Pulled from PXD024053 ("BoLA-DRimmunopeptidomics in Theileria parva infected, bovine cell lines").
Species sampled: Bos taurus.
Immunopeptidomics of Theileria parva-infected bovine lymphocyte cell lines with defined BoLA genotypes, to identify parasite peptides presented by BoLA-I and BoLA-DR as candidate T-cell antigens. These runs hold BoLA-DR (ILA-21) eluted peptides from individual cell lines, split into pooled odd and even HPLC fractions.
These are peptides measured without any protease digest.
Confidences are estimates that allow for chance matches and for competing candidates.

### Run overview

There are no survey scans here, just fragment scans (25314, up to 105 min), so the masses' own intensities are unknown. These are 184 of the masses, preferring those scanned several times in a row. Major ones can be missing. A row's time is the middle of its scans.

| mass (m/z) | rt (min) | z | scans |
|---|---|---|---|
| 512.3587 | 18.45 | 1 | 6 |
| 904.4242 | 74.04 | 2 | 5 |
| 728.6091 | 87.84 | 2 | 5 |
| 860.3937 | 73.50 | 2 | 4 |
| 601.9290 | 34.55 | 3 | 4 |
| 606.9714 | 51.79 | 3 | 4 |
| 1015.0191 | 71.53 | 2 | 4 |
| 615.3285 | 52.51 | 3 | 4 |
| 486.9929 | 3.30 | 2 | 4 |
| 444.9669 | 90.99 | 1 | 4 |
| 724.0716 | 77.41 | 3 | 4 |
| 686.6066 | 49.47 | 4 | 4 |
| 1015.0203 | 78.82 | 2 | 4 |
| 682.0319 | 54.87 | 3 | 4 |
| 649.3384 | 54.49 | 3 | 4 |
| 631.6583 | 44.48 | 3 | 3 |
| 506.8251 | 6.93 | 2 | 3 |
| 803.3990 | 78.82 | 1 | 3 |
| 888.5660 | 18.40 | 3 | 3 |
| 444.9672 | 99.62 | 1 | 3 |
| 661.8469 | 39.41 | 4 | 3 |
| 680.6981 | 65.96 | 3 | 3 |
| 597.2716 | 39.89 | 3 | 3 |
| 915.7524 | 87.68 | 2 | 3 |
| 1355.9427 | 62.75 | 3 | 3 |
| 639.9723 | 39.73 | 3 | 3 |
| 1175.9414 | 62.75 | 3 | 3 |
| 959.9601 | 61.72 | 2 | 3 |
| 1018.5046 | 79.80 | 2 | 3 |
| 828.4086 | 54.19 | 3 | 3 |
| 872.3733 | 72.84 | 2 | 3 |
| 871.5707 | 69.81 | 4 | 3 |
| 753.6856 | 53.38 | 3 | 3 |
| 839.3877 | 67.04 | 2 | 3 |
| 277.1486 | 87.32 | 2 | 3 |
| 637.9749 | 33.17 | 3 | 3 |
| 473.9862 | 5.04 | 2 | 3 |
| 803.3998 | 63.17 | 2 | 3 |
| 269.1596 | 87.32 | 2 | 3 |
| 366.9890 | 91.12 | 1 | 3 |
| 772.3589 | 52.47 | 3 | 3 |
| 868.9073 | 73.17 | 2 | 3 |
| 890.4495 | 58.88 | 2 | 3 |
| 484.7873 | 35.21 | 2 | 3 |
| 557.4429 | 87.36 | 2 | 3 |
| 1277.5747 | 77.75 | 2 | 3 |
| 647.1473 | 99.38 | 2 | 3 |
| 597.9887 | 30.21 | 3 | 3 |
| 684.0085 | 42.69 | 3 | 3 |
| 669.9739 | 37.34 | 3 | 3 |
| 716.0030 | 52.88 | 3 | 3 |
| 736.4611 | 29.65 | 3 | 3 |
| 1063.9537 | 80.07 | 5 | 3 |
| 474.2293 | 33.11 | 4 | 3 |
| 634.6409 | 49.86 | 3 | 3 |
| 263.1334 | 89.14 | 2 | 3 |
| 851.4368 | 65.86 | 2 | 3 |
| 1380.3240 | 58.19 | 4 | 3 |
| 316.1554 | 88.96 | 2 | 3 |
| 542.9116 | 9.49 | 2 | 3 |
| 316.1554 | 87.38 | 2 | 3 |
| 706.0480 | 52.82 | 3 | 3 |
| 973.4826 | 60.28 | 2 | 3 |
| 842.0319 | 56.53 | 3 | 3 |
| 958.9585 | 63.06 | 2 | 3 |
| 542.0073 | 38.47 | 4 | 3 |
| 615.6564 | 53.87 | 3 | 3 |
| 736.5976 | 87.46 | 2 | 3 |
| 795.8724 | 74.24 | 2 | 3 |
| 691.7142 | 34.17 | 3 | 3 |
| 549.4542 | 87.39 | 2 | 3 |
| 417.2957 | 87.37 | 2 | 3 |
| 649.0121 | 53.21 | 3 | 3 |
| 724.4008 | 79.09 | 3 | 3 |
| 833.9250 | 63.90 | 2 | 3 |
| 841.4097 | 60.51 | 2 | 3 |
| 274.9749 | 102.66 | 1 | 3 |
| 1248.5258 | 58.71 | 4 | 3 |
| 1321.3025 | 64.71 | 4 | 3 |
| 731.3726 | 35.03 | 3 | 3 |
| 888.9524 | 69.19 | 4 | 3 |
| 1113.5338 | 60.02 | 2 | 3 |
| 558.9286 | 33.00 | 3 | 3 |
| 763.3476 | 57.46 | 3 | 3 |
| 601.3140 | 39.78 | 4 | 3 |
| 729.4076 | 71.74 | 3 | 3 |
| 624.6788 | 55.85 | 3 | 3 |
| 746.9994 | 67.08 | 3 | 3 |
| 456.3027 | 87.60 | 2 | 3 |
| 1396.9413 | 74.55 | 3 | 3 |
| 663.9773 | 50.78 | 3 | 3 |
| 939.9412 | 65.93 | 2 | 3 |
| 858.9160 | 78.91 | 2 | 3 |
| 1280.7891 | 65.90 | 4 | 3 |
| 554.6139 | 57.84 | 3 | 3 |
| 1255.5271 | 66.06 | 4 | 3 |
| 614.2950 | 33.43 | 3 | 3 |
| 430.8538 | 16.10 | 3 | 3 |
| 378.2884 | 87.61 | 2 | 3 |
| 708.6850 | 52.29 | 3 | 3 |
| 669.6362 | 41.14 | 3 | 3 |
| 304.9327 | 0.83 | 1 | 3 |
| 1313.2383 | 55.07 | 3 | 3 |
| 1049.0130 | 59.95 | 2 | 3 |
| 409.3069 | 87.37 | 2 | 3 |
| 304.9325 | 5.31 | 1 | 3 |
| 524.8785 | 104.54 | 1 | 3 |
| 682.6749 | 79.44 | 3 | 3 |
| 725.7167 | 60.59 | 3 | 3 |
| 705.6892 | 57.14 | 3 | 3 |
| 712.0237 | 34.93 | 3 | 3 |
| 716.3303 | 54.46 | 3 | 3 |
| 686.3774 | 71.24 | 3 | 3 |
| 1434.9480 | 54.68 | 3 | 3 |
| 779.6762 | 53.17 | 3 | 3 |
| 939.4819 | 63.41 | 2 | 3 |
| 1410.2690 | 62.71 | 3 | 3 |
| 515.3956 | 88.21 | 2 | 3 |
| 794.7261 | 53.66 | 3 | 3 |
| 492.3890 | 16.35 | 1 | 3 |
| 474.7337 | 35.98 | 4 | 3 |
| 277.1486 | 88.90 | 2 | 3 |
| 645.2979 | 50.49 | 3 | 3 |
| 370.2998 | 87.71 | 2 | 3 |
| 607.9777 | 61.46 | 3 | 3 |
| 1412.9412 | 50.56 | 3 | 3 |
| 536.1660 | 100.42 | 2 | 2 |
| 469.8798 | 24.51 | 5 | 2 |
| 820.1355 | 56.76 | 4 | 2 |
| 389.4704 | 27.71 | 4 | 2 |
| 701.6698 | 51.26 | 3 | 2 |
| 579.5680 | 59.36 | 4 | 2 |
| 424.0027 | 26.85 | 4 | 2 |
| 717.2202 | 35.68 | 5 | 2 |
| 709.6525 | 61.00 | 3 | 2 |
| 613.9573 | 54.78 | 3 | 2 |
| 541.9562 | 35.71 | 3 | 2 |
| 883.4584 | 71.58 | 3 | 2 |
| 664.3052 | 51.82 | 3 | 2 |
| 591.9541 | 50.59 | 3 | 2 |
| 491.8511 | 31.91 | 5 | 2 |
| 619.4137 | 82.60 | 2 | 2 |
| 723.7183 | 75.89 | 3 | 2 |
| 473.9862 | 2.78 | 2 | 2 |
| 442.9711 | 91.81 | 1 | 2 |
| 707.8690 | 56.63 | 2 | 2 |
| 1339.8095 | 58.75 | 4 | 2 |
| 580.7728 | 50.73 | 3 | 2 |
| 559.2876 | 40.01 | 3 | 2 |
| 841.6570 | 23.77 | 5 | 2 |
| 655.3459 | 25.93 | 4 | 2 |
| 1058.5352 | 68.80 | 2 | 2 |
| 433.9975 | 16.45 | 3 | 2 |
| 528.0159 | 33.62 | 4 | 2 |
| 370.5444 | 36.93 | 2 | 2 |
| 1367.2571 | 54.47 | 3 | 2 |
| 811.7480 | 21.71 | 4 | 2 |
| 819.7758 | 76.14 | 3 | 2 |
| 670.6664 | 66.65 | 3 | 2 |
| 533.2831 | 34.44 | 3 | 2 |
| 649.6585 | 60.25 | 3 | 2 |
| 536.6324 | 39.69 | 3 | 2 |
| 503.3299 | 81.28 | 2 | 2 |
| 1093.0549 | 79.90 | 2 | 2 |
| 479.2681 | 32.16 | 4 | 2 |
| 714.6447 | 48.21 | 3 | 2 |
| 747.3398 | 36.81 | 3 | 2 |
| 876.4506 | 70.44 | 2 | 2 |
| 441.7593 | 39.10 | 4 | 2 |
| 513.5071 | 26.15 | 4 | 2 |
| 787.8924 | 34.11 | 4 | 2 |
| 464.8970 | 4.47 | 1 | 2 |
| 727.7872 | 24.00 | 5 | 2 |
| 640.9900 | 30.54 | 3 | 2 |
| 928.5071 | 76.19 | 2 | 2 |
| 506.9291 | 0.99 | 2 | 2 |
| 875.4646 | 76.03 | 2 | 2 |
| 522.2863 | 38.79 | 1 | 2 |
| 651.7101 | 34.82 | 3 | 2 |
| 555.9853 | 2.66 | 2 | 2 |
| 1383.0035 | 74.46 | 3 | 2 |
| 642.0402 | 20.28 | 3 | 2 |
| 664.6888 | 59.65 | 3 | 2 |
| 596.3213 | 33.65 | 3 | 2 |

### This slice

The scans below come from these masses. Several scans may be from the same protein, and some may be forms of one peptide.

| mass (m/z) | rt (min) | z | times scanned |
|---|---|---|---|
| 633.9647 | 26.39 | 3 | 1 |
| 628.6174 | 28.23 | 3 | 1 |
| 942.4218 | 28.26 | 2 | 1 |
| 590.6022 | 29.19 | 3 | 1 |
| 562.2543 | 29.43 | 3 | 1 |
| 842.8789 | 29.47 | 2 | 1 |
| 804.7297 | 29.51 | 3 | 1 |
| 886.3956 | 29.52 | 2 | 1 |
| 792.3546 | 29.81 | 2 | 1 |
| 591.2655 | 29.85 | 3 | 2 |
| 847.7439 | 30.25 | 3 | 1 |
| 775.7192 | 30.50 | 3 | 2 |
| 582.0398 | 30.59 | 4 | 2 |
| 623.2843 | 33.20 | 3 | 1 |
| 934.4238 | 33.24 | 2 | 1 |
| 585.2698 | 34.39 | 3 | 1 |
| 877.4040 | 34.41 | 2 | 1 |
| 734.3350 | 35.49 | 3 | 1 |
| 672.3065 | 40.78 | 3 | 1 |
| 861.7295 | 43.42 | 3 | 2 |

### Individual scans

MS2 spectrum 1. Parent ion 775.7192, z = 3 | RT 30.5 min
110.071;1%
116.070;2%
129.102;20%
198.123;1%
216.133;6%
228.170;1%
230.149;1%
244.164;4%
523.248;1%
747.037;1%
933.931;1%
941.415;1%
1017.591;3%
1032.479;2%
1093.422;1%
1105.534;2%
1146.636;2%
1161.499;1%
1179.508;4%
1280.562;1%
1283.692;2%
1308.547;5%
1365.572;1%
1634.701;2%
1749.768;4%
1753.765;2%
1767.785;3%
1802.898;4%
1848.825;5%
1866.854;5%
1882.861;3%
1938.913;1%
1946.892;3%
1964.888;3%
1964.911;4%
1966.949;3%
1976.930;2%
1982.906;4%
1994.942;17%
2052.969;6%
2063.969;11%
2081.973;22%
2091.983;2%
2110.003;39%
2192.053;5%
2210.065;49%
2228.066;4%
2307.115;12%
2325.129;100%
Possible identities:
1) SKGSYSCEVTHEGSTVTKTVKP (99%)
Peak assignments: 110.071 imm. H | 116.070 y1 | 198.123 b2-H2O | 216.133 b2 | 228.170 int VK | 230.149 int TK | 244.164 y2 | 523.248 b5 | 1017.591 y10 | 1032.479 b20-H2O++ | 1105.534 b21++ | 1146.636 y11 | 1161.499 b11-H2O | 1179.508 b11 | 1283.692 y12 | 1308.547 b12 | 1365.572 b13 | 1634.701 b16-H2O | 1753.765 b17 | 1802.898 y17 | 1964.911 b19-H2O | 1982.906 b19 | 2052.969 y19 | 2063.969 b20-H2O | 2081.973 b20 | 2091.983 y20-H2O | 2110.003 y20 | 2192.053 b21-H2O | 2210.065 b21 | 2325.129 p

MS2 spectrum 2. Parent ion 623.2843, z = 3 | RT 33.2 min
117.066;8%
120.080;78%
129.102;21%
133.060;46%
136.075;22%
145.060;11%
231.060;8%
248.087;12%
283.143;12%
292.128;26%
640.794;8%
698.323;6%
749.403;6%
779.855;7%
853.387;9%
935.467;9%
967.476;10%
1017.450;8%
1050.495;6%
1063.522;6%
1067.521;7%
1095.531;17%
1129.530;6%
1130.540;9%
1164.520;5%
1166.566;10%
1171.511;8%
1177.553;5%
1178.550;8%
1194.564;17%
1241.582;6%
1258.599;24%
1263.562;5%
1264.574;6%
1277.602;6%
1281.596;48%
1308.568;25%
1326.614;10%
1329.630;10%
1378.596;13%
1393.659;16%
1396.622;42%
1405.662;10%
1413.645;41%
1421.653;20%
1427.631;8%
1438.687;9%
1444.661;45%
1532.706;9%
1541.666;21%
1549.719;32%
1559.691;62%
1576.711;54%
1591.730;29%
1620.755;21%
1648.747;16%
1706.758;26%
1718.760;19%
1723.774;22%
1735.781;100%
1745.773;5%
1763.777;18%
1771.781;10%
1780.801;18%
Possible identities:
1) SGFYSMQKQNHLQADN (99%)
Peak assignments: 117.066 a2 | 120.080 imm. F | 133.060 y1 | 136.075 imm. Y | 145.060 b2 | 231.060 y2-NH3 | 248.087 y2 | 292.128 b3 | 698.323 y12-H2O++ | 779.855 y13-H2O++ | 853.387 y14-H2O++ | 1050.495 y9-NH3 | 1067.521 y9 | 1171.511 b10 | 1178.550 y10-NH3 | 1308.568 b11 | 1326.614 y11 | 1393.659 a12 | 1396.622 y12-NH3 | 1413.645 y12 | 1421.653 b12 | 1549.719 b13 | 1559.691 y13-NH3 | 1576.711 y13 | 1620.755 b14 | 1706.758 y14-NH3 | 1718.760 b15-NH3 | 1723.774 y14 | 1735.781 b15 | 1763.777 y15-NH3 | 1780.801 y15

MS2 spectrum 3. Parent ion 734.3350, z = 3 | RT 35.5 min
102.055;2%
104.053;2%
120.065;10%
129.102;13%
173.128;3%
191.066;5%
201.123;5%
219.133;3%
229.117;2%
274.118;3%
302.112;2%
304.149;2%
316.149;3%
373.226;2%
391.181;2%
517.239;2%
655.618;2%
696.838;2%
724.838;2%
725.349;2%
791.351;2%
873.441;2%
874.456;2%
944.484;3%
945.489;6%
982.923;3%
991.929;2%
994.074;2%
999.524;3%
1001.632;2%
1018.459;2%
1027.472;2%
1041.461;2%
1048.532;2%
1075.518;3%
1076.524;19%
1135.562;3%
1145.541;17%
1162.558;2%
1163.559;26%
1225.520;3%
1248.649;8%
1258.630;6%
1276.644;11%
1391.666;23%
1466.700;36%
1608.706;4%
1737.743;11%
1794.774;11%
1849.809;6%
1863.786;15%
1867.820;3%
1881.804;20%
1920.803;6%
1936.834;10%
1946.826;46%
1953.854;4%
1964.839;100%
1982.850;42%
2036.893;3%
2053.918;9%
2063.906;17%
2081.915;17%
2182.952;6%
Possible identities:
1) DWKSKGSYSCEVTHEGSTVT (90%)
Peak assignments: 102.055 y1-H2O | 120.065 y1 | 201.123 y2-H2O | 219.133 y2 | 229.117 int EV | 274.118 a2 | 302.112 b2 | 517.239 b4 | 982.923 b18-H2O++ | 991.929 b18++ | 1041.461 b19++ | 1608.706 b14 | 1737.743 b15 | 1794.774 b16 | 1863.786 b17-H2O | 1881.804 b17 | 1964.839 b18-H2O | 1982.850 b18 | 2053.918 a19 | 2063.906 b19-H2O | 2081.915 b19
Probable co-eluting peptide: KIMKGEADAMSLDG [z=2] - 191.066 y2 | 304.149 y3 | 373.226 b3 | 391.181 y4 | 873.441 b8 | 944.484 b9 | 1075.518 b10 | 1162.558 b11

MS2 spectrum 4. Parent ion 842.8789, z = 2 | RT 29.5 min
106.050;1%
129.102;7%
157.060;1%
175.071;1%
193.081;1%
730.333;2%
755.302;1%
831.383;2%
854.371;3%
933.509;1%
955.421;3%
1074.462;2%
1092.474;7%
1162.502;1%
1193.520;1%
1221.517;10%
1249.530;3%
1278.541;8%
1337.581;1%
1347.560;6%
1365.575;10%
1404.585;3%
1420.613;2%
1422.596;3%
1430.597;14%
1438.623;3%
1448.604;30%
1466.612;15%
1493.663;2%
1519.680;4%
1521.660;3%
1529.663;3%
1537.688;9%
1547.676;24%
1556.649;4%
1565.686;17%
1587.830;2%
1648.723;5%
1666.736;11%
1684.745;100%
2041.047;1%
Relative to scan 3, this peptide measures about 516.24 Da lighter. Moved by the same mass: scan 3's b14 to 1092.474 (b10 here), b15 to 1221.517 (b11 here), b16 to 1278.541 (b12 here), b17 to 1365.575 (b13 here), b18 to 1466.612 (b14 here).
Possible identities:
1) KGSYSCEVTHEGSTVT (99%)
Peak assignments: 730.333 y7 | 755.302 b7 | 831.383 y8 | 854.371 b8 | 955.421 b9 | 1074.462 b10-H2O | 1092.474 b10 | 1162.502 y11 | 1193.520 a11 | 1221.517 b11 | 1249.530 y12 | 1278.541 b12 | 1337.581 a13 | 1347.560 b13-H2O | 1365.575 b13 | 1438.623 a14 | 1448.604 b14-H2O | 1466.612 b14 | 1537.688 a15 | 1547.676 b15-H2O | 1556.649 y15 | 1565.686 b15 | 1684.745 p

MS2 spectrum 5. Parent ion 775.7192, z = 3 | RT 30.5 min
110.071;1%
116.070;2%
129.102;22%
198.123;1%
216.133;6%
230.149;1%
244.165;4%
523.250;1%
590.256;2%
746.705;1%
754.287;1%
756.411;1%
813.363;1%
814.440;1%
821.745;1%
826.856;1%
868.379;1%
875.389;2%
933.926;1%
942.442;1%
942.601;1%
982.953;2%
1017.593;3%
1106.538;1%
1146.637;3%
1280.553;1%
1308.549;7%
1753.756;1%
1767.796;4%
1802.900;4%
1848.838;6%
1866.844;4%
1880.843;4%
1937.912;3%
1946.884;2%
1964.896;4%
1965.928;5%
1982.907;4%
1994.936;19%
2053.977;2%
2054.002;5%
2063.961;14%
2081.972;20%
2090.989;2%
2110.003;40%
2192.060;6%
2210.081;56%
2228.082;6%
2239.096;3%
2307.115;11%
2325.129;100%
Same precursor as scan 1 and at about the same time. Shared peaks include that scan's b20, b21, y1, y2, y10, y11, y17 and y20.
Possible identities:
1) SKGSYSCEVTHEGSTVTKTVKP (90%)
Peak assignments: 110.071 imm. H | 116.070 y1 | 198.123 b2-H2O | 216.133 b2 | 230.149 int TK | 244.165 y2 | 523.250 b5 | 590.256 b11++ | 746.705 y21+++ | 826.856 b16++ | 868.379 b17-H2O++ | 982.953 b19-H2O++ | 1017.593 y10 | 1146.637 y11 | 1280.553 a12 | 1308.549 b12 | 1753.756 b17 | 1802.900 y17 | 1964.896 b19-H2O | 1982.907 b19 | 2053.977 a20 | 2063.961 b20-H2O | 2081.972 b20 | 2110.003 y20 | 2192.060 b21-H2O | 2210.081 b21 | 2325.129 p

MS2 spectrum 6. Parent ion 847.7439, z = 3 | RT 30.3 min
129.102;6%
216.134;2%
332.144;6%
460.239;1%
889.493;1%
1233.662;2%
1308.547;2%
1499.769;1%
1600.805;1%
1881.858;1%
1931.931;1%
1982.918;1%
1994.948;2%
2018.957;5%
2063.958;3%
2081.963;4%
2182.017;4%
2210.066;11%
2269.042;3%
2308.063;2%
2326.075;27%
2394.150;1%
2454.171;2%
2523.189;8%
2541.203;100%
Compared with scan 1, this peptide measures about 216.07 Da heavier. Recurring here: scan 1's b2, b12, b19, b20 and b21. Moved by the same mass: scan 1's y1 to 332.144 (y3 here), y2 to 460.239 (y4 here), y10 to 1233.662 (y12 here), y12 to 1499.769 (y14 here), y17 to 2018.957 (y19 here).
Possible identities:
1) SKGSYSCEVTHEGSTVTKTVKPSE (99%)
Peak assignments: 216.134 b2 | 332.144 y3 | 460.239 y4 | 889.493 y8 | 1233.662 y12 | 1308.547 b12 | 1499.769 y14 | 1600.805 y15 | 1881.858 b18 | 1931.931 y18 | 1982.918 b19 | 2018.957 y19 | 2063.958 b20-H2O | 2081.963 b20 | 2182.017 y20 | 2210.066 b21 | 2269.042 y21 | 2308.063 y22-H2O | 2326.075 y22 | 2394.150 b23 | 2454.171 y23 | 2541.203 p

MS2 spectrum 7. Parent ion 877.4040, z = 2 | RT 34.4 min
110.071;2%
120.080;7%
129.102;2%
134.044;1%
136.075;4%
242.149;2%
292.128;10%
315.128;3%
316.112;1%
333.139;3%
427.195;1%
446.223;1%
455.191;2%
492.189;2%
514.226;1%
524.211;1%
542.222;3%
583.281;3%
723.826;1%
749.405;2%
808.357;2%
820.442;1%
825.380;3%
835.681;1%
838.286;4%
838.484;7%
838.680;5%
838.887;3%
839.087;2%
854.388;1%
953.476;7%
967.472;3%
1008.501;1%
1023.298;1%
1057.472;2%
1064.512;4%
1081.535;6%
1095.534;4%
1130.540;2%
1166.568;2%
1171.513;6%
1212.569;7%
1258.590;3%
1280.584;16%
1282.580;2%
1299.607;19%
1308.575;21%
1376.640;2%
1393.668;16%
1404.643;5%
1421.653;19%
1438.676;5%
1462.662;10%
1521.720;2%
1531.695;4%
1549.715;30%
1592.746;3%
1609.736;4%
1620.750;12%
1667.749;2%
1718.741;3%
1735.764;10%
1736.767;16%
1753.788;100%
Relative to scan 2, this peptide measures about 114.04 Da lighter. Shared peaks include scan 2's b3, b10, b11, b12, b13 and b14. Shifted by that mass: scan 2's y2 to 134.044 (y1 here), y9 to 953.476 (y8 here), y11 to 1212.569 (y10 here), y12 to 1299.607 (y11 here), y13 to 1462.662 (y12 here).
Possible identities:
1) SGFYSMQKQNHLQAD (99%)
Peak assignments: 110.071 imm. H | 120.080 imm. F | 134.044 y1 | 136.075 imm. Y | 242.149 int LQ | 292.128 b3 | 315.128 y3-H2O | 316.112 y3-NH3 | 333.139 y3 | 427.195 a4 | 446.223 y4 | 455.191 b4 | 514.226 a5 | 524.211 b5-H2O | 542.222 b5 | 583.281 y5 | 808.357 y7-NH3 | 825.380 y7 | 953.476 y8 | 1057.472 b9 | 1064.512 y9-NH3 | 1081.535 y9 | 1171.513 b10 | 1212.569 y10 | 1280.584 a11 | 1282.580 y11-NH3 | 1299.607 y11 | 1308.575 b11 | 1393.668 a12 | 1421.653 b12 | 1462.662 y12 | 1521.720 a13 | 1531.695 b13-H2O | 1549.715 b13 | 1609.736 y13 | 1620.750 b14 | 1753.788 p

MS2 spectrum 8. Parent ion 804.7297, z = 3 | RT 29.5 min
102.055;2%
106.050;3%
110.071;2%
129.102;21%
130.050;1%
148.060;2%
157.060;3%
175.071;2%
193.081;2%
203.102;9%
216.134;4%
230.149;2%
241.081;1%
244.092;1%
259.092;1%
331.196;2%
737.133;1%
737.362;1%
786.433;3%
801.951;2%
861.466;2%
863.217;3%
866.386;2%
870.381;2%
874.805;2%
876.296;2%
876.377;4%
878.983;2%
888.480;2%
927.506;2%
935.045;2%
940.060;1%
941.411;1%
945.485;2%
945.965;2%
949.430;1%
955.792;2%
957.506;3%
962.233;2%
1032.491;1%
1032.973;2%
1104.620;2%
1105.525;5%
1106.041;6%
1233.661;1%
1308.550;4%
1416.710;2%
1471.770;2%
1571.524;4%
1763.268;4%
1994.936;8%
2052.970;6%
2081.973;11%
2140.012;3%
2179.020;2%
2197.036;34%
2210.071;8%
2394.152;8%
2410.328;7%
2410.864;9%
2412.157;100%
Relative to scan 1, this peptide measures about 87.03 Da heavier. Recurring here: scan 1's b2, b12, b20 and b21. Shifted by that mass: scan 1's y1 to 203.102 (y2 here), y2 to 331.196 (y3 here), y10 to 1104.620 (y11 here), y11 to 1233.661 (y12 here), y19 to 2140.012 (y20 here).
Possible identities:
1) SKGSYSCEVTHEGSTVTKTVKPS (90%)
Peak assignments: 102.055 imm. E | 106.050 y1 | 110.071 imm. H | 203.102 y2 | 216.134 b2 | 331.196 y3 | 1032.491 b20-H2O++ | 1032.973 b20-NH3++ | 1104.620 y11 | 1233.661 y12 | 1308.550 b12 | 1471.770 y14 | 2052.970 y19 | 2081.973 b20 | 2140.012 y20 | 2179.020 y21-H2O | 2197.036 y21 | 2210.071 b21 | 2412.157 p

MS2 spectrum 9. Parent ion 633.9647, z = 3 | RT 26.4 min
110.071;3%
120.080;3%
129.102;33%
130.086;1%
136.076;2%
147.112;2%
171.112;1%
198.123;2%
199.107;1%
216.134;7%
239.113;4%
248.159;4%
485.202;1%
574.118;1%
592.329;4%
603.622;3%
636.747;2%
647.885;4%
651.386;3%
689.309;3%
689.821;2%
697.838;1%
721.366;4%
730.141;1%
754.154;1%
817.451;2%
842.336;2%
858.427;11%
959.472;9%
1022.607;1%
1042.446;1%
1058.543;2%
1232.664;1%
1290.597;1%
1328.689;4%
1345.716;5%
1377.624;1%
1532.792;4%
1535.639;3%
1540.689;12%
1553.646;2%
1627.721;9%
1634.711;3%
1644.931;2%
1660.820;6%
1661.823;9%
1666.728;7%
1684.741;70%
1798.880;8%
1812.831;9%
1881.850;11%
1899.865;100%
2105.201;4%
Compared with scan 1, this peptide measures about 425.26 Da lighter. The peaks in common include that scan's b2. Moved by the same mass: that scan's y10 to 592.329 (y6 here), y11 to 721.366 (y7 here), y12 to 858.427 (y8 here), y17 to 1377.624 (y13 here), y19 to 1627.721 (y15 here).
Possible identities:
1) SKGSYSCEVTHEGSTVTK (99%)
Peak assignments: 110.071 imm. H | 129.102 y1-H2O | 130.086 y1-NH3 | 136.076 imm. Y | 147.112 y1 | 198.123 b2-H2O | 199.107 b2-NH3 | 216.134 b2 | 239.113 int TH | 248.159 y2 | 592.329 y6 | 721.366 y7 | 842.336 b8 | 858.427 y8 | 959.472 y9 | 1042.446 b10 | 1058.543 y10 | 1290.597 y12 | 1377.624 y13 | 1535.639 b15-H2O | 1540.689 y14 | 1553.646 b15 | 1627.721 y15 | 1634.711 b16-H2O | 1666.728 y16-H2O | 1684.741 y16 | 1812.831 y17 | 1899.865 p

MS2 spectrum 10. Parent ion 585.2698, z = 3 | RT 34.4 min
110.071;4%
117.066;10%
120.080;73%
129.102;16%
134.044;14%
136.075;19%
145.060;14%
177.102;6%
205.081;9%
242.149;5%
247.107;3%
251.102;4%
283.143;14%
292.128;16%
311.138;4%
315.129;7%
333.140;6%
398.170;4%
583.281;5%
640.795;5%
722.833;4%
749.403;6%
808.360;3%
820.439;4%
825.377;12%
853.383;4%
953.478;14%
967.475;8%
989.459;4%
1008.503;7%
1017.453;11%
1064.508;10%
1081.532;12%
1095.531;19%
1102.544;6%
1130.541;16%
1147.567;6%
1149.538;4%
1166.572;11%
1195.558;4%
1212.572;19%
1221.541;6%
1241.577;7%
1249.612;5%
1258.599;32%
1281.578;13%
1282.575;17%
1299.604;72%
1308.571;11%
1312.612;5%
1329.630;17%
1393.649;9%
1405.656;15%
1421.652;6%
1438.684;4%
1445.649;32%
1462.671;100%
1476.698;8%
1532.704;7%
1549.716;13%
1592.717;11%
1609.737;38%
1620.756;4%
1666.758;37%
Same neutral mass as scan 7, at another charge and at about the same time. The peaks in common include scan 7's y5, y7, y8, y9, y10, y11, y12 and y13.
Possible identities:
1) SGFYSMQKQNHLQAD (99%)
Peak assignments: 110.071 imm. H | 117.066 a2 | 120.080 imm. F | 134.044 y1 | 136.075 imm. Y | 145.060 b2 | 205.081 y2 | 242.149 int LQ | 251.102 int YS | 283.143 int FY-CO | 292.128 b3 | 311.138 int FY | 315.129 y3-H2O | 333.140 y3 | 398.170 int FYS | 583.281 y5 | 722.833 y12-H2O++ | 808.360 y7-NH3 | 825.377 y7 | 953.478 y8 | 1064.508 y9-NH3 | 1081.532 y9 | 1195.558 y10-NH3 | 1212.572 y10 | 1282.575 y11-NH3 | 1299.604 y11 | 1308.571 b11 | 1421.652 b12 | 1445.649 y12-NH3 | 1462.671 y12 | 1549.716 b13 | 1592.717 y13-NH3 | 1609.737 y13 | 1620.756 b14 | 1666.758 y14

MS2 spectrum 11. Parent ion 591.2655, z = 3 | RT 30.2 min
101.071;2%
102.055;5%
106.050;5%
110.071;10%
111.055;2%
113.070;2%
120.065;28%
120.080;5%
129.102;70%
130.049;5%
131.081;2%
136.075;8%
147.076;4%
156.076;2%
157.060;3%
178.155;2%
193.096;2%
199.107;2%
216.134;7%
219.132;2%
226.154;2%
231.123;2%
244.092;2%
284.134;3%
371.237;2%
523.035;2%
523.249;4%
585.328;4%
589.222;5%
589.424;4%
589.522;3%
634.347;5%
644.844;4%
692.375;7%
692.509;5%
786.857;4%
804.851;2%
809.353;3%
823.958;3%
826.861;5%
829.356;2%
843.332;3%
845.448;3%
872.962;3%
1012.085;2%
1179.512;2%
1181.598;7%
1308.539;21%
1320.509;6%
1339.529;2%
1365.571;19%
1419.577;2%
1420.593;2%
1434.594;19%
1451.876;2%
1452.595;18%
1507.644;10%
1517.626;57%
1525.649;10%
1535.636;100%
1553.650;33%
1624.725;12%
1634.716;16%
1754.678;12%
Against scan 4, the neutral mass is about 87.03 Da heavier. Moved by the same mass: that scan's b10 to 1179.512 (b11 here), b11 to 1308.539 (b12 here), b12 to 1365.571 (b13 here), b13 to 1452.595 (b14 here), b14 to 1553.650 (b15 here).
Possible identities:
1) SKGSYSCEVTHEGSTVT (99%)
Peak assignments: 102.055 y1-H2O | 110.071 imm. H | 120.065 y1 | 136.075 imm. Y | 199.107 b2-NH3 | 216.134 b2 | 219.132 y2 | 523.249 b5 | 826.861 b16++ | 1179.512 b11 | 1308.539 b12 | 1365.571 b13 | 1434.594 b14-H2O | 1452.595 b14 | 1525.649 a15 | 1535.636 b15-H2O | 1553.650 b15 | 1634.716 b16-H2O

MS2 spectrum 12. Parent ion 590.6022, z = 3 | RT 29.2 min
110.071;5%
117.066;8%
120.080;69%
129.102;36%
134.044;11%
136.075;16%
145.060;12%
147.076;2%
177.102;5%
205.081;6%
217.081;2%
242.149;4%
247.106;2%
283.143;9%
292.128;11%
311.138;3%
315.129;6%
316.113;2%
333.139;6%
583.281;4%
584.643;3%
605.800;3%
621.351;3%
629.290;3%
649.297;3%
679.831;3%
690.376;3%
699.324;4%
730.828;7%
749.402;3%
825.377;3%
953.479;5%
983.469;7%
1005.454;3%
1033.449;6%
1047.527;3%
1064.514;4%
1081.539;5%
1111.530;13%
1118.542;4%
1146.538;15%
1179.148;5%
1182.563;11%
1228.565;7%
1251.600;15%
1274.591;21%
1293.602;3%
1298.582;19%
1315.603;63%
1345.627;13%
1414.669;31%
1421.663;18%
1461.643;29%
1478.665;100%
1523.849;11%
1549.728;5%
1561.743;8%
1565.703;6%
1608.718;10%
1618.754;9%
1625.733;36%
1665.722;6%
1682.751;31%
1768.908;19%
Compared with scan 7, this peptide measures about 15.99 Da heavier. The peaks in common include that scan's b3, y1, y3, y5, y7, y8 and y9. Shifted by that mass: scan 7's b13 to 1565.703, y10 to 1228.565, y11 to 1315.603, y12 to 1478.665, y13 to 1625.733.
Possible identities:
1) SGFYSM(+15.99)QKQNHLQAD (99%)
Peak assignments: 110.071 imm. H | 117.066 a2 | 120.080 imm. F | 134.044 y1 | 136.075 imm. Y | 145.060 b2 | 205.081 y2 | 242.149 int LQ | 283.143 y5-H2O++ | 292.128 b3 | 311.138 int FY | 315.129 y3-H2O | 316.113 y3-NH3 | 333.139 y3 | 583.281 y5 | 649.297 y11-H2O++ | 730.828 y12-H2O++ | 825.377 y7 | 953.479 y8 | 1064.514 y9-NH3 | 1081.539 y9 | 1228.565 y10 | 1251.600 y11-CH4SO | 1298.582 y11-NH3 | 1315.603 y11 | 1414.669 y12-CH4SO | 1461.643 y12-NH3 | 1478.665 y12 | 1561.743 y13-CH4SO | 1565.703 b13 | 1608.718 y13-NH3 | 1618.754 y14-CH4SO | 1625.733 y13 | 1665.722 y14-NH3 | 1682.751 y14

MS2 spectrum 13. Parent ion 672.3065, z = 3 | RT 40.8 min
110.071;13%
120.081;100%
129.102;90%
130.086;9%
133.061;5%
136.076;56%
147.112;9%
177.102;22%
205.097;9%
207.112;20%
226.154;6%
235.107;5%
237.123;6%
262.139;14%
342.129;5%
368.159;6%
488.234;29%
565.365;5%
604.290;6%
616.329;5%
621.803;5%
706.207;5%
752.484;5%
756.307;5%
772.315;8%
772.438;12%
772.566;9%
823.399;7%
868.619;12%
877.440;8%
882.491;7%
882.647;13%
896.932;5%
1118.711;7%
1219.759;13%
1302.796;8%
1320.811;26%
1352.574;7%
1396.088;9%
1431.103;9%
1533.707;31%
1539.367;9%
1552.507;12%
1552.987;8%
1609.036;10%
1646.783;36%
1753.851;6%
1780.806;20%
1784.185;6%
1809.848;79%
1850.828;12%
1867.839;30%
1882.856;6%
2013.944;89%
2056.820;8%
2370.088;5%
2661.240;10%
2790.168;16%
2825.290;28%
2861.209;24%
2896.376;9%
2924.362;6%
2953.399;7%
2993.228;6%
Relative to scan 2, the neutral mass is about 147.07 Da heavier. Recurring here: that scan's y1 and y15. Moved by the same mass: that scan's b15 to 1882.856 (b16 here).
Possible identities:
1) FSGFYSMQKQNHLQADN (60%)
Peak assignments: 110.071 imm. H | 120.081 imm. F | 133.061 y1 | 136.076 imm. Y | 207.112 a2 | 235.107 b2 | 368.159 int GFY | 1780.806 y15 | 1850.828 y16-NH3 | 1867.839 y16 | 1882.856 b16

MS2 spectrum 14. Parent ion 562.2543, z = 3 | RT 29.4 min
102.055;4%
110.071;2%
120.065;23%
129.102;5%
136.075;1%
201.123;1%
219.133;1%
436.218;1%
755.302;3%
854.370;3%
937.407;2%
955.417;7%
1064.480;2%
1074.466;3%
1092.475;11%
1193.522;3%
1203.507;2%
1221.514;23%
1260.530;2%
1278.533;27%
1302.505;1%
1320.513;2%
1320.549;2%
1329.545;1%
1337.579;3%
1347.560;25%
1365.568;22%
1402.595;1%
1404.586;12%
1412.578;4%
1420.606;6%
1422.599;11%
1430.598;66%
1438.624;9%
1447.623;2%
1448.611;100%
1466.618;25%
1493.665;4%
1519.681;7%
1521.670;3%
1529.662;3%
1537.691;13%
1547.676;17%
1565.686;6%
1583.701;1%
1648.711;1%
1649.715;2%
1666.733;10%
The same neutral mass as scan 4, in a different charge state and at about the same time. Shared peaks include scan 4's b8, b9, b10, b11, b12, b13, b14 and b15.
Possible identities:
1) KGSYSCEVTHEGSTVT (99%)
Peak assignments: 102.055 y1-H2O | 110.071 imm. H | 120.065 y1 | 136.075 imm. Y | 201.123 y2-H2O | 219.133 y2 | 436.218 b4 | 755.302 b7 | 854.370 b8 | 937.407 b9-H2O | 955.417 b9 | 1064.480 a10 | 1074.466 b10-H2O | 1092.475 b10 | 1193.522 a11 | 1203.507 b11-H2O | 1221.514 b11 | 1260.530 b12-H2O | 1278.533 b12 | 1337.579 a13 | 1347.560 b13-H2O | 1365.568 b13 | 1438.624 a14 | 1448.611 b14-H2O | 1466.618 b14 | 1537.691 a15 | 1547.676 b15-H2O | 1565.686 b15

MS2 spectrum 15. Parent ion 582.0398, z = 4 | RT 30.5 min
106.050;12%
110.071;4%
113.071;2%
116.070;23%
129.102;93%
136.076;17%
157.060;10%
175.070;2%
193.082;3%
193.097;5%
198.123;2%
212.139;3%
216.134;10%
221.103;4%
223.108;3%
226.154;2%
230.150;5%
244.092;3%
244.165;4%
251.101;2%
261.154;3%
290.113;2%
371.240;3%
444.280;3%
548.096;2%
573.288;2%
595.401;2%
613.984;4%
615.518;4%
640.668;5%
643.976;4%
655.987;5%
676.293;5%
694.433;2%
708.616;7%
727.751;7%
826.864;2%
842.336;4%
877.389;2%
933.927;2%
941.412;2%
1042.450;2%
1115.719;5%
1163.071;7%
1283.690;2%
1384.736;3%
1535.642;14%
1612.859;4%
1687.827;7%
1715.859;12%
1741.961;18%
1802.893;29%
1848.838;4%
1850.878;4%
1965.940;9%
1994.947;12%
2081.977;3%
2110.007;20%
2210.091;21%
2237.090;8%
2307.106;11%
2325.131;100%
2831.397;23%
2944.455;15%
The same neutral mass as scan 1, in a different charge state and at about the same time. Shared peaks include scan 1's b2, b20, b21, y1, y2, y12, y17 and y20.
Possible identities:
1) SKGSYSCEVTHEGSTVTKTVKP (99%)
Peak assignments: 110.071 imm. H | 116.070 y1 | 136.076 imm. Y | 198.123 b2-H2O | 216.134 b2 | 226.154 y2-H2O | 244.165 y2 | 444.280 y4 | 655.987 y18+++ | 826.864 b16++ | 842.336 b8 | 877.389 b17++ | 941.412 b9 | 1042.450 b10 | 1163.071 p++ | 1283.690 y12 | 1384.736 y13 | 1535.642 b15-H2O | 1612.859 y15 | 1715.859 y16 | 1802.893 y17 | 1965.940 y18 | 2081.977 b20 | 2110.007 y20 | 2210.091 b21 | 2325.131 p

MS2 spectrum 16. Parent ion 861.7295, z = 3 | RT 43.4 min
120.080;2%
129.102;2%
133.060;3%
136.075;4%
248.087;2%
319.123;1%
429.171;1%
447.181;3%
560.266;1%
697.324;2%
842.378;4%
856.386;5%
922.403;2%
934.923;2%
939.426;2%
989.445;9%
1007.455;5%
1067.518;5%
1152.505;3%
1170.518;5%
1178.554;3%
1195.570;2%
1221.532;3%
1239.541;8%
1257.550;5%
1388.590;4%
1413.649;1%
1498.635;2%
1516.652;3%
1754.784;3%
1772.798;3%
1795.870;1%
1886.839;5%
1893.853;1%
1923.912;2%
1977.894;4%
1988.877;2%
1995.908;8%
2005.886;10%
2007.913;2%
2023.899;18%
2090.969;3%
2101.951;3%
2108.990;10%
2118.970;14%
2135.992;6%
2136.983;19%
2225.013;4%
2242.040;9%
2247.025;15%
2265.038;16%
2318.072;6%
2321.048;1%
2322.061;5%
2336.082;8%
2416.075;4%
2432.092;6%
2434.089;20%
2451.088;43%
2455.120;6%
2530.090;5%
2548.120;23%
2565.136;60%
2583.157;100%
Relative to scan 2, the neutral mass is about 715.34 Da heavier. The peaks in common include that scan's y1, y2, y9 and y12. Shifted by that mass: that scan's b3 to 1007.455 (b9 here), b10 to 1886.839 (b16 here), b11 to 2023.899 (b17 here), b12 to 2136.983 (b18 here), b13 to 2265.038 (b19 here).
Possible identities:
1) EPDARFSGFYSMQKQNHLQADN (99%)
Peak assignments: 120.080 imm. F | 133.060 y1 | 136.075 imm. Y | 248.087 y2 | 319.123 y3 | 429.171 y4-H2O | 447.181 y4 | 560.266 y5 | 697.324 y6 | 842.378 b8-H2O | 922.403 y8-NH3 | 934.923 b16-H2O++ | 939.426 y8 | 989.445 b9-H2O | 1007.455 b9 | 1067.518 y9 | 1152.505 b10-H2O | 1170.518 b10 | 1178.554 y10-NH3 | 1195.570 y10 | 1239.541 b11-H2O | 1257.550 b11 | 1388.590 b12 | 1413.649 y12 | 1498.635 b13-H2O | 1516.652 b13 | 1754.784 b15-H2O | 1772.798 b15 | 1886.839 b16 | 1995.908 a17 | 2005.886 b17-H2O | 2023.899 b17 | 2108.990 a18 | 2118.970 b18-H2O | 2136.983 b18 | 2225.013 y19-NH3 | 2242.040 y19 | 2247.025 b19-H2O | 2265.038 b19 | 2318.072 b20-H2O | 2336.082 b20 | 2434.089 b21-NH3 | 2451.088 b21 | 2583.157 p

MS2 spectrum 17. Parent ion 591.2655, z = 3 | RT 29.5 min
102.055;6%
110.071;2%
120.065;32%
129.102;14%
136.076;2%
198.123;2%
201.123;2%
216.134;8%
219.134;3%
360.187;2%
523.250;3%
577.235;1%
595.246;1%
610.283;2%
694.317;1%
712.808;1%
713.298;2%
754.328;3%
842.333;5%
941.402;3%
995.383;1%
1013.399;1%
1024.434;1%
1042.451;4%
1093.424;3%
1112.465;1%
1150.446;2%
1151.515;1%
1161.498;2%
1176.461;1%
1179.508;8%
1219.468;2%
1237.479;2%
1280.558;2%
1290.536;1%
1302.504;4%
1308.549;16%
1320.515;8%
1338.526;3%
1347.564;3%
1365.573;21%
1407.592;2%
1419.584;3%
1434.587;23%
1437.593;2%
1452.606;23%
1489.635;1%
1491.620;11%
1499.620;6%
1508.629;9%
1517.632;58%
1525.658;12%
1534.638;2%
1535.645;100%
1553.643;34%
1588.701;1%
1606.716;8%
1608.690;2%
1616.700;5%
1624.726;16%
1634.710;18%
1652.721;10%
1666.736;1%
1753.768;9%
Same precursor as scan 11. The peaks in common include that scan's b5, b11, b12, b13, b14, b15, y1 and y2.
Possible identities:
1) SKGSYSCEVTHEGSTVT (99%)
Peak assignments: 102.055 y1-H2O | 110.071 imm. H | 120.065 y1 | 136.076 imm. Y | 198.123 b2-H2O | 201.123 y2-H2O | 216.134 b2 | 219.134 y2 | 360.187 b4 | 523.250 b5 | 610.283 b6 | 713.298 b7 | 842.333 b8 | 941.402 b9 | 1024.434 b10-H2O | 1042.451 b10 | 1151.515 a11 | 1161.498 b11-H2O | 1179.508 b11 | 1280.558 a12 | 1290.536 b12-H2O | 1308.549 b12 | 1347.564 b13-H2O | 1365.573 b13 | 1434.587 b14-H2O | 1452.606 b14 | 1499.620 y14 | 1525.658 a15 | 1535.645 b15-H2O | 1553.643 b15 | 1624.726 a16 | 1634.710 b16-H2O | 1652.721 b16 | 1666.736 y16-H2O

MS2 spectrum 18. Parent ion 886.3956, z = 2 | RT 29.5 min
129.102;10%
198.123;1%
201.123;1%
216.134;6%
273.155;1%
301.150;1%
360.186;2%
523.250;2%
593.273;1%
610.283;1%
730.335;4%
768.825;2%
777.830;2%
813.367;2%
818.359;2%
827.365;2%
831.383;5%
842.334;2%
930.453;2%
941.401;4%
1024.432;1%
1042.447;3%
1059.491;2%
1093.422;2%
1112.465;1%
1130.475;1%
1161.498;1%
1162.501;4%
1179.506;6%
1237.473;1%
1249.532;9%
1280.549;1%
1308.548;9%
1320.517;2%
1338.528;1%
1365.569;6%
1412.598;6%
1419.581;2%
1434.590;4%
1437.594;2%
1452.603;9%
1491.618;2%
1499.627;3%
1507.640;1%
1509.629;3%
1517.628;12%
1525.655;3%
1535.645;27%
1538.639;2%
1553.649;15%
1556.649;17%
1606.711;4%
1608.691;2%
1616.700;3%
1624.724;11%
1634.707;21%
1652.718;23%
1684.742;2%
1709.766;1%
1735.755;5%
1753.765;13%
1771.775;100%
Same neutral mass as scan 11, at another charge. The peaks in common include that scan's b2, b5, b11, b12, b13, b14 and b15.
Possible identities:
1) SKGSYSCEVTHEGSTVT (99%)
Peak assignments: 198.123 b2-H2O | 201.123 y2-H2O | 216.134 b2 | 273.155 b3 | 360.186 b4 | 523.250 b5 | 593.273 y6 | 610.283 b6 | 730.335 y7 | 813.367 y8-H2O | 831.383 y8 | 842.334 b8 | 930.453 y9 | 941.401 b9 | 1024.432 b10-H2O | 1042.447 b10 | 1059.491 y10 | 1161.498 b11-H2O | 1162.501 y11 | 1179.506 b11 | 1249.532 y12 | 1280.549 a12 | 1308.548 b12 | 1365.569 b13 | 1412.598 y13 | 1434.590 b14-H2O | 1452.603 b14 | 1499.627 y14 | 1525.655 a15 | 1535.645 b15-H2O | 1538.639 y15-H2O | 1553.649 b15 | 1556.649 y15 | 1624.724 a16 | 1634.707 b16-H2O | 1652.718 b16 | 1684.742 y16 | 1771.775 p

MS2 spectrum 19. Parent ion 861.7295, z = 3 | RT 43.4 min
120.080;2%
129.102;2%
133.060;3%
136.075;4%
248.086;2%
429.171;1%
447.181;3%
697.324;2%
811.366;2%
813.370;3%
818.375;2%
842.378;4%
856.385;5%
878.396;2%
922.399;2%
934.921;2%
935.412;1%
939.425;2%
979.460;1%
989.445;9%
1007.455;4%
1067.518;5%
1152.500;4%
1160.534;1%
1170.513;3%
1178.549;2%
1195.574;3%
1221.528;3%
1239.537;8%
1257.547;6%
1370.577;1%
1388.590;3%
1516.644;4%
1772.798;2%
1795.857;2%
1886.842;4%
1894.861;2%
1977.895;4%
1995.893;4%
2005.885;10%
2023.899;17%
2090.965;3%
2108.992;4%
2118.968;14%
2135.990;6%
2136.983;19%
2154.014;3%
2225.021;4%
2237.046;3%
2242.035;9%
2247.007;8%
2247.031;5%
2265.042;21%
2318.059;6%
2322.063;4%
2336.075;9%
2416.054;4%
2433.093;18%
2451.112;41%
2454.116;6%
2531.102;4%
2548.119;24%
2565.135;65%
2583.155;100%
Same precursor as scan 16 and at about the same time. The peaks in common include scan 16's y1, y2, y4, y6, y8, y9, y10 and y19.
Possible identities:
1) EPDARFSGFYSMQKQNHLQADN (99%)
Peak assignments: 120.080 imm. F | 133.060 y1 | 136.075 imm. Y | 248.086 y2 | 429.171 y4-H2O | 447.181 y4 | 697.324 y6 | 811.366 y7 | 842.378 b8-H2O | 878.396 b15-NH3++ | 922.399 y8-NH3 | 934.921 b16-H2O++ | 935.412 b16-NH3++ | 939.425 y8 | 979.460 a9 | 989.445 b9-H2O | 1007.455 b9 | 1067.518 y9 | 1152.500 b10-H2O | 1170.513 b10 | 1178.549 y10-NH3 | 1195.574 y10 | 1239.537 b11-H2O | 1257.547 b11 | 1370.577 b12-H2O | 1388.590 b12 | 1516.644 b13 | 1772.798 b15 | 1886.842 b16 | 1995.893 a17 | 2005.885 b17-H2O | 2023.899 b17 | 2108.992 a18 | 2118.968 b18-H2O | 2136.983 b18 | 2225.021 y19-NH3 | 2237.046 a19 | 2242.035 y19 | 2247.031 b19-H2O | 2265.042 b19 | 2318.059 b20-H2O | 2336.075 b20 | 2433.093 b21-H2O | 2451.112 b21 | 2454.116 y21 | 2583.155 p

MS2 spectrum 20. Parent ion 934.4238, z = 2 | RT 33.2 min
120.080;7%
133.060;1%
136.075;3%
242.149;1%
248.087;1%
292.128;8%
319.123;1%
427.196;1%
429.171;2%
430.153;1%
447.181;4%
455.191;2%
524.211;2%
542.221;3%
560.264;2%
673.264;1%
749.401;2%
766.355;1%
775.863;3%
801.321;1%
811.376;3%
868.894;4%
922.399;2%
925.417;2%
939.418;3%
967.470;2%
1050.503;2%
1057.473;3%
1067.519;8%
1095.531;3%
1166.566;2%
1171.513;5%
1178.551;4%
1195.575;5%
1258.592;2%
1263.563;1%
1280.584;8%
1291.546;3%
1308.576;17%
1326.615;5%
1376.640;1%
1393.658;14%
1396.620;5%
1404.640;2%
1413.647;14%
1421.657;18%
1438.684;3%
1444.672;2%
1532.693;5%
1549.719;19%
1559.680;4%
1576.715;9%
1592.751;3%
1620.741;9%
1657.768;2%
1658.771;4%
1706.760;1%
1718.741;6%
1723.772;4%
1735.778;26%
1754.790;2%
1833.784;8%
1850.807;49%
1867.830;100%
The same neutral mass as scan 2, in a different charge state and at about the same time. Recurring here: that scan's b15, y1, y2, y9, y11, y12, y13 and y14.
Possible identities:
1) SGFYSMQKQNHLQADN (99%)
Peak assignments: 120.080 imm. F | 133.060 y1 | 136.075 imm. Y | 242.149 int LQ | 248.087 y2 | 292.128 b3 | 319.123 y3 | 427.196 a4 | 429.171 y4-H2O | 430.153 y4-NH3 | 447.181 y4 | 455.191 b4 | 524.211 b5-H2O | 542.221 b5 | 560.264 y5 | 673.264 b6 | 766.355 b13-H2O++ | 801.321 b7 | 922.399 y8-NH3 | 925.417 p-H2O++ | 939.418 y8 | 1050.503 y9-NH3 | 1057.473 b9 | 1067.519 y9 | 1171.513 b10 | 1178.551 y10-NH3 | 1195.575 y10 | 1280.584 a11 | 1291.546 b11-NH3 | 1308.576 b11 | 1326.615 y11 | 1393.658 a12 | 1396.620 y12-NH3 | 1404.640 b12-NH3 | 1413.647 y12 | 1421.657 b12 | 1532.693 b13-NH3 | 1549.719 b13 | 1559.680 y13-NH3 | 1576.715 y13 | 1592.751 a14 | 1620.741 b14 | 1706.760 y14-NH3 | 1718.741 b15-NH3 | 1723.772 y14 | 1735.778 b15 | 1867.830 p

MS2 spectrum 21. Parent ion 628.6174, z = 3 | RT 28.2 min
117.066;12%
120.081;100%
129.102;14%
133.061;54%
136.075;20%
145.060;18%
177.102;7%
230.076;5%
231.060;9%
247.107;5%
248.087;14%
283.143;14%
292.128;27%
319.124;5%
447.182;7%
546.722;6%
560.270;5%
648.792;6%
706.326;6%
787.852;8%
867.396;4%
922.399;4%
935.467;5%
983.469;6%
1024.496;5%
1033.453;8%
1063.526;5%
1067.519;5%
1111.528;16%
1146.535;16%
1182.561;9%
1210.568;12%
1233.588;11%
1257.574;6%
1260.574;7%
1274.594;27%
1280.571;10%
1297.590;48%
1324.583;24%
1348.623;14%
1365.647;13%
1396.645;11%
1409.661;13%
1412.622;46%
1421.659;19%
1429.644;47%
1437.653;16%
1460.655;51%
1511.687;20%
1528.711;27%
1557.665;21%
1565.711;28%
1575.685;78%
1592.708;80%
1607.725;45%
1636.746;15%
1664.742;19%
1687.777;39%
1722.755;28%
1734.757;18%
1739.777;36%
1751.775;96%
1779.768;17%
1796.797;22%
Against scan 20, the neutral mass is about 16.00 Da heavier. Recurring here: scan 20's b3, y1, y2, y3, y4, y5 and y9. Shifted by that mass: that scan's b12 to 1437.653, b13 to 1565.711, b14 to 1636.746, b15 to 1751.775, y12 to 1429.644.
Possible identities:
1) SGFYSM(+15.99)QKQNHLQADN (99%)
Peak assignments: 117.066 a2 | 120.081 imm. F | 133.061 y1 | 136.075 imm. Y | 145.060 b2 | 230.076 y2-H2O | 231.060 y2-NH3 | 248.087 y2 | 292.128 b3 | 319.124 y3 | 447.182 y4 | 560.270 y5 | 706.326 y12-H2O++ | 787.852 y13-H2O++ | 922.399 y8-NH3 | 1067.519 y9 | 1260.574 b11-CH4SO | 1365.647 y12-CH4SO | 1409.661 a12 | 1412.622 y12-NH3 | 1429.644 y12 | 1437.653 b12 | 1528.711 y13-CH4SO | 1565.711 b13 | 1575.685 y13-NH3 | 1592.708 y13 | 1636.746 b14 | 1687.777 b15-CH4SO | 1722.755 y14-NH3 | 1734.757 b15-NH3 | 1739.777 y14 | 1751.775 b15 | 1779.768 y15-NH3 | 1796.797 y15

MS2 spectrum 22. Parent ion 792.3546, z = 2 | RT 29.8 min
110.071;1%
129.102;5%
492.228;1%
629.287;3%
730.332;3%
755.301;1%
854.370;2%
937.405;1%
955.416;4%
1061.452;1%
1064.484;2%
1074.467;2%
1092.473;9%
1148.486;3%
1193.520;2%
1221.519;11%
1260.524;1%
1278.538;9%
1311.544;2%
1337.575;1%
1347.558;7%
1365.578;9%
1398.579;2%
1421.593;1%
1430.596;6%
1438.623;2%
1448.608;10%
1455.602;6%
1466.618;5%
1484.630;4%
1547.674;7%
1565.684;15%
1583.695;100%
Relative to scan 14, this peptide measures about 101.05 Da lighter. The peaks in common include scan 14's b7, b8, b9, b10, b11, b12, b13 and b14.
Possible identities:
1) KGSYSCEVTHEGSTV (99%)
Peak assignments: 110.071 imm. H | 492.228 y5 | 629.287 y6 | 730.332 y7 | 755.301 b7 | 854.370 b8 | 937.405 b9-H2O | 955.416 b9 | 1061.452 y10 | 1064.484 a10 | 1074.467 b10-H2O | 1092.473 b10 | 1148.486 y11 | 1193.520 a11 | 1221.519 b11 | 1260.524 b12-H2O | 1278.538 b12 | 1311.544 y12 | 1337.575 a13 | 1347.558 b13-H2O | 1365.578 b13 | 1398.579 y13 | 1438.623 a14 | 1448.608 b14-H2O | 1455.602 y14 | 1466.618 b14 | 1583.695 p

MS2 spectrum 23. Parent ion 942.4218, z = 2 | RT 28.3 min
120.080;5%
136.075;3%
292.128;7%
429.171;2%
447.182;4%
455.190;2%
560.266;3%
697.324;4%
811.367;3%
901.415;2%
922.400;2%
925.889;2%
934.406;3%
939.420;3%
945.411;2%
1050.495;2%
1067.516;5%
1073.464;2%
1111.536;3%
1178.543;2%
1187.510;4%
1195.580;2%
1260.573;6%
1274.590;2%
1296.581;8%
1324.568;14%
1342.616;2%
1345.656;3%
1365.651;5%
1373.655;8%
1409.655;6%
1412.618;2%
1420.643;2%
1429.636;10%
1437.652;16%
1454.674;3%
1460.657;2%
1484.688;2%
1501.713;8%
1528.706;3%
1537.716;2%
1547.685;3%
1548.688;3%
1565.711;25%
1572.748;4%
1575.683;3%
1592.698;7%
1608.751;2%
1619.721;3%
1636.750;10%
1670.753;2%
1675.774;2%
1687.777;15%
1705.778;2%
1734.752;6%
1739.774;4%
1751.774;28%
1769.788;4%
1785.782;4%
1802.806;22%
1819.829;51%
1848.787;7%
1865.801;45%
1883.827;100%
Same neutral mass as scan 21, in a different charge state and at about the same time. Recurring here: that scan's b14, b15, y4, y5, y9, y12, y13 and y14.
Possible identities:
1) SGFYSM(+15.99)QKQNHLQADN (99%)
Peak assignments: 120.080 imm. F | 136.075 imm. Y | 292.128 b3 | 429.171 y4-H2O | 447.182 y4 | 455.190 b4 | 560.266 y5 | 697.324 y6 | 811.367 y7 | 922.400 y8-NH3 | 939.420 y8 | 945.411 b8 | 1050.495 y9-NH3 | 1067.516 y9 | 1073.464 b9 | 1178.543 y10-NH3 | 1187.510 b10 | 1195.580 y10 | 1260.573 b11-CH4SO | 1296.581 a11 | 1324.568 b11 | 1342.616 y11 | 1365.651 y12-CH4SO | 1373.655 b12-CH4SO | 1409.655 a12 | 1412.618 y12-NH3 | 1429.636 y12 | 1437.652 b12 | 1501.713 b13-CH4SO | 1528.706 y13-CH4SO | 1537.716 a13 | 1548.688 b13-NH3 | 1565.711 b13 | 1572.748 b14-CH4SO | 1575.683 y13-NH3 | 1592.698 y13 | 1608.751 a14 | 1619.721 b14-NH3 | 1636.750 b14 | 1675.774 y14-CH4SO | 1687.777 b15-CH4SO | 1734.752 b15-NH3 | 1739.774 y14 | 1751.774 b15 | 1883.827 p

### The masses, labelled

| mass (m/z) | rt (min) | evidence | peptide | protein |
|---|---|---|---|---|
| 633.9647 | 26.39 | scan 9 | SKGSYSCEVTHEGSTVTK | Ig-like domain-containing protein (A5PK72) |
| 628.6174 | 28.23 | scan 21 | SGFYSM(+15.99)QKQNHLQADN | CRIM1 |
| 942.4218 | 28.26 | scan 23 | SGFYSM(+15.99)QKQNHLQADN | CRIM1 |
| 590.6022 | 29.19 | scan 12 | SGFYSM(+15.99)QKQNHLQAD | CRIM1 |
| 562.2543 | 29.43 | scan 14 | KGSYSCEVTHEGSTVT | Ig-like domain-containing protein (A5PK72) |
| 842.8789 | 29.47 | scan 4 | KGSYSCEVTHEGSTVT | Ig-like domain-containing protein (A5PK72) |
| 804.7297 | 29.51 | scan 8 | SKGSYSCEVTHEGSTVTKTVKPS | Ig-like domain-containing protein (A5PK72) |
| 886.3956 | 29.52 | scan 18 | SKGSYSCEVTHEGSTVT | Ig-like domain-containing protein (A5PK72) |
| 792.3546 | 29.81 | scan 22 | KGSYSCEVTHEGSTV | Ig-like domain-containing protein (A5PK72) |
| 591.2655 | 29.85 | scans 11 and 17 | SKGSYSCEVTHEGSTVT | Ig-like domain-containing protein (A5PK72) |
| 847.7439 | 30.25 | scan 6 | SKGSYSCEVTHEGSTVTKTVKPSE | Ig-like domain-containing protein (A5PK72) |
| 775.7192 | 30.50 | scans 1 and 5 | SKGSYSCEVTHEGSTVTKTVKP | Ig-like domain-containing protein (A5PK72) |
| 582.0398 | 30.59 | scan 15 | SKGSYSCEVTHEGSTVTKTVKP | Ig-like domain-containing protein (A5PK72) |
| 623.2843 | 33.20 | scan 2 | SGFYSMQKQNHLQADN | CRIM1 |
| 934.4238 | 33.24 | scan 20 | SGFYSMQKQNHLQADN | CRIM1 |
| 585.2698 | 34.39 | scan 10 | SGFYSMQKQNHLQAD | CRIM1 |
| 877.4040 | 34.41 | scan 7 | SGFYSMQKQNHLQAD | CRIM1 |
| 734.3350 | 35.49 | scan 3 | DWKSKGSYSCEVTHEGSTVT | Ig-like domain-containing protein (A5PK72) |
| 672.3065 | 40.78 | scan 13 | FSGFYSMQKQNHLQADN (uncertain) | CRIM1, if the peptide is right |
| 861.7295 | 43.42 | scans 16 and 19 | EPDARFSGFYSMQKQNHLQADN | CRIM1 |

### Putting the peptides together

- Scans 1, 3, 4, 5, 6, 8, 9, 11, 14, 15, 17, 18 and 22: 8 peptides of Ig-like domain-containing protein (A5PK72). These scans cover residues 208-234 of its 236 residues.
- Scans 2, 7, 10, 12, 16, 19, 20, 21 and 23: 3 peptides of Cysteine-rich motor neuron 1 protein (CRIM1, A0A3Q1NA87). These scans cover residues 1024-1045 of its 1050 residues. Scan 13 may belong here too.